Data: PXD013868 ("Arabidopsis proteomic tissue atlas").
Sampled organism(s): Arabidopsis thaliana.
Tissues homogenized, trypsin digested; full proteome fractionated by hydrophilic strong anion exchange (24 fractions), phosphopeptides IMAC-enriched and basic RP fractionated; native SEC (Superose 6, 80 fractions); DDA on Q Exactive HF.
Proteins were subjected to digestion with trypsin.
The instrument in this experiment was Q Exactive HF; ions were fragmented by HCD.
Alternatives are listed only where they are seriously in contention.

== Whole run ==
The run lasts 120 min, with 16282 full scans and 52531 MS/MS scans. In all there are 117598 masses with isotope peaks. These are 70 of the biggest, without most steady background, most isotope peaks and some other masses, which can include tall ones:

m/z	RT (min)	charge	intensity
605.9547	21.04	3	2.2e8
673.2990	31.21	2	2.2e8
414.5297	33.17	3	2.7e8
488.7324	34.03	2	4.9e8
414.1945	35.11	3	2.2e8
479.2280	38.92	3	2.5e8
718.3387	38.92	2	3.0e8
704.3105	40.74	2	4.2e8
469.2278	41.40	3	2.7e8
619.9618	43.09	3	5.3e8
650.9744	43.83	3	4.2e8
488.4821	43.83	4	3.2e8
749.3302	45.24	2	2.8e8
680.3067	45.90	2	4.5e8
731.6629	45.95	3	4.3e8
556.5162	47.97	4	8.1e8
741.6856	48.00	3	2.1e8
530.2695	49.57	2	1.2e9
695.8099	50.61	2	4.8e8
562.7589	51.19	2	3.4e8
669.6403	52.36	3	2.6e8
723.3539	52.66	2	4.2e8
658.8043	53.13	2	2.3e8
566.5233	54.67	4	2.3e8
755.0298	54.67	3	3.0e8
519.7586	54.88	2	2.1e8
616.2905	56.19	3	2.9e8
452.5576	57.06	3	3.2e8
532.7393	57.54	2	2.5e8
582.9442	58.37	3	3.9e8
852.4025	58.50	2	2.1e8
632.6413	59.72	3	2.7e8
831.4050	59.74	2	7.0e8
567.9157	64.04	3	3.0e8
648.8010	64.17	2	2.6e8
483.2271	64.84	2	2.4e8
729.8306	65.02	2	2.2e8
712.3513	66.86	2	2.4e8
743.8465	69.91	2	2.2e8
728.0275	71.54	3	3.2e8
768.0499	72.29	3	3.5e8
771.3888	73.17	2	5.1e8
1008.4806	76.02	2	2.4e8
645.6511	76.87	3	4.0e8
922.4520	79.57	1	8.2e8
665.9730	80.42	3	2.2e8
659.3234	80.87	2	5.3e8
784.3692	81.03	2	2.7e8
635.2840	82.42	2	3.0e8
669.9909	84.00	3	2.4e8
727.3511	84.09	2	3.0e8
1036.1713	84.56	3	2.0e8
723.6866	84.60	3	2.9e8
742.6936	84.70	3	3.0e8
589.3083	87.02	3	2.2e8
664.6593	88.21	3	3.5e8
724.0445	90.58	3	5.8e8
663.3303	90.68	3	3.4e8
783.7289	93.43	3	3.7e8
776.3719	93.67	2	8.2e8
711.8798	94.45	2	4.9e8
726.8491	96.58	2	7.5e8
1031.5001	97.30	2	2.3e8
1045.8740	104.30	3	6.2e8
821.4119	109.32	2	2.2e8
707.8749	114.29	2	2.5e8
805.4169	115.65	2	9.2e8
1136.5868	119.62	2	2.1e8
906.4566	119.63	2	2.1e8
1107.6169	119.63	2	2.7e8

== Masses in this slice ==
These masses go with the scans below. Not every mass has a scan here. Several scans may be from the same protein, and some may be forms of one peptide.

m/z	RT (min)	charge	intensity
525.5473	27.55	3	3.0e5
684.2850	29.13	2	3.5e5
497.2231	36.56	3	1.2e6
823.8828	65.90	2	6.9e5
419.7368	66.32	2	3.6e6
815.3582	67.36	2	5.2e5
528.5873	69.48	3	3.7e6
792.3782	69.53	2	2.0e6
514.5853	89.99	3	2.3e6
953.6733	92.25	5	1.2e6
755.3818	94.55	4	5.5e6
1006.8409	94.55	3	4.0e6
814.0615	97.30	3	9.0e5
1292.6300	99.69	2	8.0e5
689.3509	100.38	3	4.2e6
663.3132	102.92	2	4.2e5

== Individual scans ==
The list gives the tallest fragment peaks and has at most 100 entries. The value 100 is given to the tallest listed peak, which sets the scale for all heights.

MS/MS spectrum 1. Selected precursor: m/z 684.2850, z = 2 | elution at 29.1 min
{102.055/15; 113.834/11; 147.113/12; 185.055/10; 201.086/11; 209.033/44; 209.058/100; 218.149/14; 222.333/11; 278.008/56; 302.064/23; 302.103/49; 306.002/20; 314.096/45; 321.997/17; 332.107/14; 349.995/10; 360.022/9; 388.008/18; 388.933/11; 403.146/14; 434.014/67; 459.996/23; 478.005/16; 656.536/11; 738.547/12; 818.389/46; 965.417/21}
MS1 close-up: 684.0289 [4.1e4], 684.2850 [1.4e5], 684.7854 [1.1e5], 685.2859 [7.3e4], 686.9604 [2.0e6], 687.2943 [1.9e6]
Peptide candidates:
* DSEAM(ox)EEEAAAAK	90%
Matched peaks: y1 (147.113) | y2 (218.149) | y8 (818.389) | y9 (965.417) | b3 (332.107) | b4 (403.146) | b2-H2O (185.055) | b3-H2O (314.096) | Imm-E (102.055)

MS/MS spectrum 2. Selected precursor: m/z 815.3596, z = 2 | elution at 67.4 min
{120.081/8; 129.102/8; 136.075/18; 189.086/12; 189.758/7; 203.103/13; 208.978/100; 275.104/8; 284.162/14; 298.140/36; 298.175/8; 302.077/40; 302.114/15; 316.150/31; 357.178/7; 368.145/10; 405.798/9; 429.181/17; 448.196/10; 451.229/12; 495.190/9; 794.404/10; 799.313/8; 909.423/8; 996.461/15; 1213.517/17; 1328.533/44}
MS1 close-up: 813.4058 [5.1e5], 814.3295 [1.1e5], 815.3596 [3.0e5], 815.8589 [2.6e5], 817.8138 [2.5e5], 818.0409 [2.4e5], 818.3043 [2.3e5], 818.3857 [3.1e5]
Peptide candidates:
* STIDGC(cam)SDTELFER	99%
Matched peaks: y3 (451.229) | y6 (794.404) | y7 (909.423) | y8 (996.461) | y10 (1213.517) | y11 (1328.533) | b2 (189.086) | b3-H2O (284.162) | Imm-F (120.081)

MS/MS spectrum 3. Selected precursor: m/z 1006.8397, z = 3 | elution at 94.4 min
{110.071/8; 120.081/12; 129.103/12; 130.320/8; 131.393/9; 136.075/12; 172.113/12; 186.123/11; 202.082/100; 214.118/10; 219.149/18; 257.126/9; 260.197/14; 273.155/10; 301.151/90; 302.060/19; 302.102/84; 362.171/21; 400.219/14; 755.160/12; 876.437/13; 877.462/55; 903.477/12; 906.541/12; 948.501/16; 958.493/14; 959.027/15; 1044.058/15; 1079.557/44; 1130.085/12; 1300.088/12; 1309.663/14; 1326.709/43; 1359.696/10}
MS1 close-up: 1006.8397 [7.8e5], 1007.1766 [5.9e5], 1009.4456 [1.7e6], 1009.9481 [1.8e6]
Peptide candidates:
* SNVVDDMVASNGILFEPGEHPDHVVVIK picked at isotope +1	90%
Matched peaks: y2 (260.197) | y8 (906.541) | y12 (1326.709) | y19^2 (1044.058) | y20^2 (1079.557) | y24^2 (1309.663) | b2 (202.082) | b3 (301.151) | b4 (400.219) | y1-H2O (129.103) | a3 (273.155) | internal NV-CO (186.123) | internal NV (214.118) | Imm-H (110.071) | Imm-F (120.081)

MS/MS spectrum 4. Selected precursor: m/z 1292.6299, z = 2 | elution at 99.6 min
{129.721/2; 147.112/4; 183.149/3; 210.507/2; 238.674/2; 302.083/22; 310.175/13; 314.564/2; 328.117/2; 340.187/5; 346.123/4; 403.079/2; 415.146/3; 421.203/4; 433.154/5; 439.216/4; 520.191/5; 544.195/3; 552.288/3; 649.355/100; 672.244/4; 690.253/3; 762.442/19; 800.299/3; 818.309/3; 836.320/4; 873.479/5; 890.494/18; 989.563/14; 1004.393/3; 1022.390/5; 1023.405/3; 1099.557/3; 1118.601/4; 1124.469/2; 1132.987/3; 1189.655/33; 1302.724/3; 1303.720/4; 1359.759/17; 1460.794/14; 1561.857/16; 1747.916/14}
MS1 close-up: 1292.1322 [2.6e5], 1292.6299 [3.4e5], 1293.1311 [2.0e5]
Peptide candidates:
* SSEESSTQWTTGIAEVQLPIEYK picked at isotope +1	99%
Matched peaks: y1 (147.112) | y2 (310.175) | y3 (439.216) | y5 (649.355) | y6 (762.442) | y7 (890.494) | y8 (989.563) | y9 (1118.601) | y10 (1189.655) | y11 (1302.724) | y12 (1359.759) | y13 (1460.794) | y14 (1561.857) | y15 (1747.916) | b4 (433.154) | b5 (520.191) | b8 (836.320) | b9 (1022.390) | y3-H2O (421.203) | y7-NH3 (873.479) | b4-H2O (415.146) | b7-H2O (690.253) | b8-H2O (818.309) | b9-H2O (1004.393) | internal PIE (340.187) | internal SEE (346.123) | y11 isotope (1303.720)

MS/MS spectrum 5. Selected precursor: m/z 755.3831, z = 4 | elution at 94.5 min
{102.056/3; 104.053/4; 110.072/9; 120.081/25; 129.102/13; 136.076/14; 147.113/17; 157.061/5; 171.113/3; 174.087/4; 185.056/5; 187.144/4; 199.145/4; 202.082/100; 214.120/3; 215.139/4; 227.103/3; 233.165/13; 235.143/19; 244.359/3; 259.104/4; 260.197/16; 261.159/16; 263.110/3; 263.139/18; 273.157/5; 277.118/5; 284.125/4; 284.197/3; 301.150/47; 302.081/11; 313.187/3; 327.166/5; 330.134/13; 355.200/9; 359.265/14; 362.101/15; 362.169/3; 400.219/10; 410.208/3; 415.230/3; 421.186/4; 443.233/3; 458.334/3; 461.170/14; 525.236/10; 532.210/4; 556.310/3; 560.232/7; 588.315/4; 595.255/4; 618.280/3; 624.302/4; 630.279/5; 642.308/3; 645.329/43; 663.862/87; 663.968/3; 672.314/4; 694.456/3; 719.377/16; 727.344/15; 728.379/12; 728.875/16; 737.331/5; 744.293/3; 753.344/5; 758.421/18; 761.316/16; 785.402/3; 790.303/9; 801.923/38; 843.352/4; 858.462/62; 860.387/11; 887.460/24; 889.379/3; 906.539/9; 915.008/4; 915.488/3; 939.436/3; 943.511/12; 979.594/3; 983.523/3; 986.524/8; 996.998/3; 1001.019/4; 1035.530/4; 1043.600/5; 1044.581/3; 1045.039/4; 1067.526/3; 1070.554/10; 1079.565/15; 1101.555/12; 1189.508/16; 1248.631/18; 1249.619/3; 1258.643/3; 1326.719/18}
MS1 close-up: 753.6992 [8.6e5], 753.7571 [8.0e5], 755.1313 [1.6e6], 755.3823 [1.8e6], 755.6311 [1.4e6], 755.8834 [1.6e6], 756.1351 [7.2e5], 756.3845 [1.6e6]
Peptide candidates:
* SNVVDDMVASNGILFEPGEHPDHVVVIK picked at isotope +1	98%
Matched peaks: y1 (147.113) | y2 (260.197) | y3 (359.265) | y4 (458.334) | y6 (694.456) | y8 (906.539) | y9 (1043.600) | y12 (1326.719) | y12^2 (663.862) | y13^2 (728.379) | y14^2 (801.923) | y15^2 (858.462) | y16^2 (915.008) | y17^2 (943.511) | y20^2 (1079.565) | b2 (202.082) | b3 (301.150) | b4 (400.219) | b6 (630.279) | b7 (761.316) | b8 (860.387) | b12 (1189.508) | y1-H2O (129.102) | y13-H2O^2 (719.377) | y19-NH3^2 (1035.530) | y20-H2O^2 (1070.554) | b2-NH3 (185.056) | b3-NH3 (284.125) | b7-NH3 (744.293) | b8-NH3 (843.352) | a2 (174.087) | a3 (273.157) | internal VA (171.113) | internal VV (199.145) | internal NV (214.120) | internal EP (227.103) | internal LF-CO (233.165) | internal SNG (259.104) | internal LF (261.159) | internal FE (277.118) | internal GIL (284.197) | internal NVV (313.187) | internal DDM (362.101) | internal PGEH (421.186) | internal VDDM (461.170) | Imm-E (102.056) | Imm-M (104.053) | Imm-H (110.072) | Imm-F (120.081) | y13^2 isotope (728.875)

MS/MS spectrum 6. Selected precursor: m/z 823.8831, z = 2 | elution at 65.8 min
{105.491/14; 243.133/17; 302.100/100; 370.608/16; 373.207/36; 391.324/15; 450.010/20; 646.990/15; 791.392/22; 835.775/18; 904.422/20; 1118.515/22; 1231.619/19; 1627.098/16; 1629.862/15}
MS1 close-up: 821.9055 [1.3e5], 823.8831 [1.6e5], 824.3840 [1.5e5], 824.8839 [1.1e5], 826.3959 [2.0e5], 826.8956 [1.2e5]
Peptide candidates:
* EGQTLDVVEDGMPEK	60%
Matched peaks: y3 (373.207) | y8 (904.422) | y10 (1118.515) | internal EDG (302.100)

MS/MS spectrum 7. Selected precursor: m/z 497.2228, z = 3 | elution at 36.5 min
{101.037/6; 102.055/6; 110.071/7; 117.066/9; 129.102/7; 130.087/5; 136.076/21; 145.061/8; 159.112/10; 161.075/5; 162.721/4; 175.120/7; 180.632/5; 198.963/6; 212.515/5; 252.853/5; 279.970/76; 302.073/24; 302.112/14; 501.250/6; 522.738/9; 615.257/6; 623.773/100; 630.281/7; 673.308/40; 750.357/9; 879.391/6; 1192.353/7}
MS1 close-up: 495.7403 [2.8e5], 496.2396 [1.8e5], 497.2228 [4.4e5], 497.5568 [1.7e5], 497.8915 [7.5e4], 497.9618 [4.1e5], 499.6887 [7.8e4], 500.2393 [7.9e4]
Peptide candidates:
* GSVSDREEEYYR	99%
Matched peaks: y1 (175.120) | y3 (501.250) | y4 (630.281) | y7^2 (522.738) | y9^2 (623.773) | y10^2 (673.308) | b2 (145.061) | y9-NH3^2 (615.257) | a2 (117.066) | Imm-E (102.055) | Imm-Y (136.076)

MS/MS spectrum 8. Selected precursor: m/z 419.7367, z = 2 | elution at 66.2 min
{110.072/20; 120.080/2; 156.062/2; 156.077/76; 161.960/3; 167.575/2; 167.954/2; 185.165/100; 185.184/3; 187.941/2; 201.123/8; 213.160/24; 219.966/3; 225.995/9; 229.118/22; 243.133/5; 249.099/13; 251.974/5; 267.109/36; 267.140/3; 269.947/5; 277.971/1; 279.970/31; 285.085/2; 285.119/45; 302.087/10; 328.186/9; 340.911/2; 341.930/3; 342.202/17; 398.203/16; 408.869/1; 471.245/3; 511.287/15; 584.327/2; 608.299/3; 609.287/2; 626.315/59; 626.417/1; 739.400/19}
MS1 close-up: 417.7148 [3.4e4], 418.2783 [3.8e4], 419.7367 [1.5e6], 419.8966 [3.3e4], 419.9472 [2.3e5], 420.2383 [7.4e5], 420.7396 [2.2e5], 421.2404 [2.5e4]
Peptide candidates:
* VLDLIEH	60%
* VLDLLEH	35%
Matched peaks (best match): y1 (156.077) | y2 (285.119) | y3 (398.203) | y4 (511.287) | y5 (626.315) | y6 (739.400) | b2 (213.160) | b3 (328.186) | y2-H2O (267.109) | y5-H2O (608.299) | a2 (185.165) | internal LD-CO (201.123) | internal LD (229.118) | internal IE (243.133) | internal LDL (342.202) | internal DLIE (471.245) | Imm-H (110.072)

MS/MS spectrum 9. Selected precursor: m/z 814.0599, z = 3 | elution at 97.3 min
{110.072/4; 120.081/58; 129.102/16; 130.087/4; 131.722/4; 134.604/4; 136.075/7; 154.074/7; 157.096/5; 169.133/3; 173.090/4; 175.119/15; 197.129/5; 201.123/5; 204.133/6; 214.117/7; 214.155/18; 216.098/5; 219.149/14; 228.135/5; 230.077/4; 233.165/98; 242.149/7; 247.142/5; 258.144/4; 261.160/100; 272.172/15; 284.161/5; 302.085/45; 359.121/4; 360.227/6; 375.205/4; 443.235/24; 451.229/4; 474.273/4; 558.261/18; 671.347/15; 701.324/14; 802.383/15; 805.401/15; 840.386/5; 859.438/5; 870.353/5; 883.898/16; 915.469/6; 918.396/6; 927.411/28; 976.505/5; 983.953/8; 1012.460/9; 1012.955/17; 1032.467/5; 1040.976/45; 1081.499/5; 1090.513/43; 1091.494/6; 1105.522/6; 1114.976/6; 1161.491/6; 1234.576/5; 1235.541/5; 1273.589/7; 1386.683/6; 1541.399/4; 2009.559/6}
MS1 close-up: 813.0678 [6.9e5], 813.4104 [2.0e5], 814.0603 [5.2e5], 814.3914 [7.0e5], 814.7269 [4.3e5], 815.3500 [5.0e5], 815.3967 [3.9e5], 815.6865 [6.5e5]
Peptide candidates:
* IFVGGLSSNTTEEEFKSYFER	99%
Matched peaks: y1 (175.119) | y3 (451.229) | y5 (701.324) | y8 (1105.522) | y9 (1234.576) | y13^2 (840.386) | y14^2 (883.898) | y15^2 (927.411) | y16^2 (983.953) | y17^2 (1012.460) | y18^2 (1040.976) | y19^2 (1090.513) | b2 (261.160) | b3 (360.227) | b5 (474.273) | b10 (976.505) | y15-H2O^2 (918.396) | y18-NH3^2 (1032.467) | y19-H2O^2 (1081.499) | a2 (233.165) | internal VG-CO (129.102) | internal VG (157.096) | internal LS (201.123) | internal VGG (214.117) | internal NT (216.098) | internal FV-CO (219.149) | internal GGL (228.135) | internal FV (247.142) | internal GLS (258.144) | Imm-F (120.081) | Imm-Y (136.075) | y17^2 isotope (1012.955)

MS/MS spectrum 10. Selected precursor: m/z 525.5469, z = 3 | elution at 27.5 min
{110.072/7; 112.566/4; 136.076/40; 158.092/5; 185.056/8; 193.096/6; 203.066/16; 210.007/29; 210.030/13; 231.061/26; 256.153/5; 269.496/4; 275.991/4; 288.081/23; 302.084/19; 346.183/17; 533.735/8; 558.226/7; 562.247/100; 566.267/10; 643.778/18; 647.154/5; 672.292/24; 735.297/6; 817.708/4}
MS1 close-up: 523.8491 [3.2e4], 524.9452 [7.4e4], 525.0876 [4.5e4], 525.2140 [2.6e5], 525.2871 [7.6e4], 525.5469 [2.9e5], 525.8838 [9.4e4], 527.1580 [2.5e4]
Peptide candidates:
* DDGYGGGRDDGYGGGR picked at isotope +1	90%
Matched peaks: y4 (346.183) | y6 (566.267) | y11^2 (533.735) | y12^2 (562.247) | y13^2 (643.778) | y14^2 (672.292) | b2 (231.061) | b3 (288.081) | y1-NH3 (158.092) | a2 (203.066) | Imm-Y (136.076)

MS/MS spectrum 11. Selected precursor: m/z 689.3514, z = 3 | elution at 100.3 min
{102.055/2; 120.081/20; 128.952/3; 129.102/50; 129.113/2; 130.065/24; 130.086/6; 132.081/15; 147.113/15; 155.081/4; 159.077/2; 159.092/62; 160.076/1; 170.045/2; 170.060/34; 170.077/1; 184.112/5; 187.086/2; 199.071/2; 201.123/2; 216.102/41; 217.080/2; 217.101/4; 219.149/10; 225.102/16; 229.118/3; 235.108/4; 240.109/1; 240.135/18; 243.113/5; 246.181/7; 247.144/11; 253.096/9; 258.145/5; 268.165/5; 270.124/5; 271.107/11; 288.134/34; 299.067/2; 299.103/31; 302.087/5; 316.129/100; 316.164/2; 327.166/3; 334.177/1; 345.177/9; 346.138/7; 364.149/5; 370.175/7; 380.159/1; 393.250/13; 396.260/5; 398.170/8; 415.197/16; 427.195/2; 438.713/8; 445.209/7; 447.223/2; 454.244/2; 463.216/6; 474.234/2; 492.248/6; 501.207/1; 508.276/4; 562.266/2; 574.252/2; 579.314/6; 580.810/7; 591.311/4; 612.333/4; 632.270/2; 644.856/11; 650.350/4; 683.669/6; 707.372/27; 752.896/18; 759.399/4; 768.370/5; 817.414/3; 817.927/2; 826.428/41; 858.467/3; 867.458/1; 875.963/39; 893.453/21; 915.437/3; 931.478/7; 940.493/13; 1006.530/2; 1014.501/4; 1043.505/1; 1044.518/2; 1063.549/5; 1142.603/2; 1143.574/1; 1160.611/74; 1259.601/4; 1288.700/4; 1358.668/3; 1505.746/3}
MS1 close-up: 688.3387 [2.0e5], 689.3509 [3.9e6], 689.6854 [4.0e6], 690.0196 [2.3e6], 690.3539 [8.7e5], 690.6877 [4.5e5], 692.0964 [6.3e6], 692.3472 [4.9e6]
Peptide candidates:
* WEVFSEKPGIWGAADFVK	99%
Matched peaks: y1 (147.113) | y2 (246.181) | y3 (393.250) | y4 (508.276) | y5 (579.314) | y6 (650.350) | y7 (707.372) | y8 (893.453) | y9 (1006.530) | y10 (1063.549) | y11 (1160.611) | y11^2 (580.810) | y12 (1288.700) | y12^2 (644.856) | y14^2 (752.896) | y15^2 (826.428) | y16^2 (875.963) | b2 (316.129) | b3 (415.197) | b4 (562.266) | y1-H2O (129.102) | y1-NH3 (130.086) | y8-NH3^2 (438.713) | y11-H2O (1142.603) | y11-NH3 (1143.574) | y17-H2O^2 (931.478) | b7-NH3^2 (445.209) | a2 (288.134) | p-NH3^3 (683.669) | internal PG (155.081) | internal SE-H2O (199.071) | internal EV-CO (201.123) | internal SE (217.080) | internal VF-CO (219.149) | internal EV (229.118) | internal FS (235.108) | internal EK-H2O (240.135) | internal VF (247.144) | internal EK (258.145) | internal PGI (268.165) | internal VFS-H2O (316.164) | internal SEK-H2O (327.166) | internal VFS (334.177) | internal SEK (345.177) | internal FSE-H2O (346.138) | internal FSE (364.149) | internal KPGI (396.260) | internal PGIW (454.244) | internal EVFS (463.216) | internal FSEK (492.248) | Imm-E (102.055) | Imm-F (120.081) | Imm-W (159.092)

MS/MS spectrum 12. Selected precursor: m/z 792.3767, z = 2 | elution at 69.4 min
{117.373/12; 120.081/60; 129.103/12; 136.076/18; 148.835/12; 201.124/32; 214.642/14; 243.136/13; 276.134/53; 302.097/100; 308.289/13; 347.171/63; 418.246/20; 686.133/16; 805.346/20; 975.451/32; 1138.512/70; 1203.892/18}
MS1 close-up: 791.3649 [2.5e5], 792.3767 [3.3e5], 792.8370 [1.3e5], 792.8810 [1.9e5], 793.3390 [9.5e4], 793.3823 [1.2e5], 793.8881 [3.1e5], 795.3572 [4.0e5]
Peptide candidates:
* AGFAVYGIDYEGHGK	90%
Matched peaks: y7 (805.346) | y9 (975.451) | y10 (1138.512) | b3 (276.134) | b4 (347.171) | y1-H2O (129.103) | Imm-F (120.081) | Imm-Y (136.076)

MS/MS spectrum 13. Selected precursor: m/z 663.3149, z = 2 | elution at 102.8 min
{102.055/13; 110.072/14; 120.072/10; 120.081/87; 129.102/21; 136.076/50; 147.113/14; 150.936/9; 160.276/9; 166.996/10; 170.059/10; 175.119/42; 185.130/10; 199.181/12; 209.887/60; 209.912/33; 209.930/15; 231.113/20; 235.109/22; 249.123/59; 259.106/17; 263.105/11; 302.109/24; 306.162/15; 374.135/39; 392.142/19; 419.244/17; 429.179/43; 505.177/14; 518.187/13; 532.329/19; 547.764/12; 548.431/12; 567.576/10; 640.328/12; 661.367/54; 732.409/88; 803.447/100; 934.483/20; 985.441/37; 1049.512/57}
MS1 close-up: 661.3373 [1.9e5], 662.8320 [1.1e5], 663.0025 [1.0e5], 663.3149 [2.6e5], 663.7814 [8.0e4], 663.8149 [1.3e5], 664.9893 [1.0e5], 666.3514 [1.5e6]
Peptide candidates:
* EFDMAAELLMR	99%
Matched peaks: y1 (175.119) | y2 (306.162) | y3 (419.244) | y4 (532.329) | y5 (661.367) | y6 (732.409) | y7 (803.447) | y8 (934.483) | y9 (1049.512) | b3 (392.142) | b2-H2O (259.106) | b3-H2O (374.135) | b4-H2O (505.177) | a1 (102.055) | a2 (249.123) | internal FD-CO (235.109) | internal FD (263.105) | Imm-F (120.081)

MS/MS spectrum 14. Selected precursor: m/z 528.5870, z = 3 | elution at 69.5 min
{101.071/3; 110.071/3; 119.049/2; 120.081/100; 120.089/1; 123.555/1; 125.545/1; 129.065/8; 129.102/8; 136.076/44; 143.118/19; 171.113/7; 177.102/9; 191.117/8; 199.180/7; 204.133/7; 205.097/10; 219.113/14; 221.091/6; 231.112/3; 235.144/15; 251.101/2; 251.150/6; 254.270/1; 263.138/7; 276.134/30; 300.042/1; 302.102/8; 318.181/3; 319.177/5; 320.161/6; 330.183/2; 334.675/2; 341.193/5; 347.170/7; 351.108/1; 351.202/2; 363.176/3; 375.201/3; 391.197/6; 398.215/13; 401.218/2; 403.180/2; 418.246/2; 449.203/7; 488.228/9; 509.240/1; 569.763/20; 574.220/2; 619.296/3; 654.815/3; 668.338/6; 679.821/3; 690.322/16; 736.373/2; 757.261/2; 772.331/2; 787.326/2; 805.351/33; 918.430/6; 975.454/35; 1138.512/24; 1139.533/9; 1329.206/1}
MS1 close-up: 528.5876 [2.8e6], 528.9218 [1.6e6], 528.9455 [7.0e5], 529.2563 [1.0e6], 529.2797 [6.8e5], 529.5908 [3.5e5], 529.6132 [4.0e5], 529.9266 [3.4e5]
Same neutral mass as scan 12, in a different charge state and at about the same time. Shared peaks include scan 12's b3, b4, y7, y9 and y10.
Peptide candidates:
* AGFAVYGIDYEGHGK	99%
Matched peaks: y2 (204.133) | y3 (341.193) | y4 (398.215) | y6 (690.322) | y7 (805.351) | y7^2 (403.180) | y8 (918.430) | y9 (975.454) | y9^2 (488.228) | y10 (1138.512) | y10^2 (569.763) | y11^2 (619.296) | y12^2 (654.815) | b2 (129.065) | b3 (276.134) | b4 (347.170) | y1-H2O (129.102) | y5-H2O (509.240) | y7-H2O (787.326) | a2 (101.071) | a4 (319.177) | internal AV-CO (143.118) | internal AV (171.113) | internal GF-CO (177.102) | internal FA-CO (191.117) | internal GF (205.097) | internal FA (219.113) | internal YG (221.091) | internal VY-CO (235.144) | internal VY (263.138) | internal FAV (318.181) | internal VYG (320.161) | internal GFAV (375.201) | internal AVYG (391.197) | internal YGID (449.203) | Imm-H (110.071) | Imm-F (120.081) | Imm-Y (136.076)

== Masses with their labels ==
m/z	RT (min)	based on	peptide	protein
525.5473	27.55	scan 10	DDGYGGGRDDGYGGGR picked at isotope +1	DNA/RNA-binding protein Alba-like domain-containing protein (A0A178V8F0)
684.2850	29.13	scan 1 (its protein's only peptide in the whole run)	DSEAM(ox)EEEAAAAK	Uncharacterized protein AT4g16070 (O23456) (rests on one peptide)
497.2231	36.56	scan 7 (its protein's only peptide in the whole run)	GSVSDREEEYYR	SNRNP35 (rests on one peptide)
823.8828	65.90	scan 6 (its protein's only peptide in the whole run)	EGQTLDVVEDGMPEK (uncertain)	RKF3, if the peptide is right (rests on one peptide)
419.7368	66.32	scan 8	VLDLIEH (I or L uncertain)	GAPCP1 (or a close relative)
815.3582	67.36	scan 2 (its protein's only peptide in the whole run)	STIDGC(cam)SDTELFER	CPR5 (rests on one peptide)
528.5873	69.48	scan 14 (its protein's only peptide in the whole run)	AGFAVYGIDYEGHGK	Serine aminopeptidase S33 domain-containing protein (A0A654F5J5) (rests on one peptide)
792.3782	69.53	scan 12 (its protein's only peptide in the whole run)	AGFAVYGIDYEGHGK	Serine aminopeptidase S33 domain-containing protein (A0A654F5J5) (rests on one peptide)
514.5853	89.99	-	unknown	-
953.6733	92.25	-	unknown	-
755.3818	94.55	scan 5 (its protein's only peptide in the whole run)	SNVVDDMVASNGILFEPGEHPDHVVVIK picked at isotope +1	IPS1 (or a close relative) (rests on one peptide)
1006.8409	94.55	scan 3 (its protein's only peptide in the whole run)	SNVVDDMVASNGILFEPGEHPDHVVVIK picked at isotope +1	IPS1 (or a close relative) (rests on one peptide)
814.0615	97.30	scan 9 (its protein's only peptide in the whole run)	IFVGGLSSNTTEEEFKSYFER	RBP1 (rests on one peptide)
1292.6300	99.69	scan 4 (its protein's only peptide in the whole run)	SSEESSTQWTTGIAEVQLPIEYK picked at isotope +1	CSU2 (rests on one peptide)
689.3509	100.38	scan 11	WEVFSEKPGIWGAADFVK	BGAL10
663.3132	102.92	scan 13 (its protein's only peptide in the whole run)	EFDMAAELLMR	BAG4 (rests on one peptide)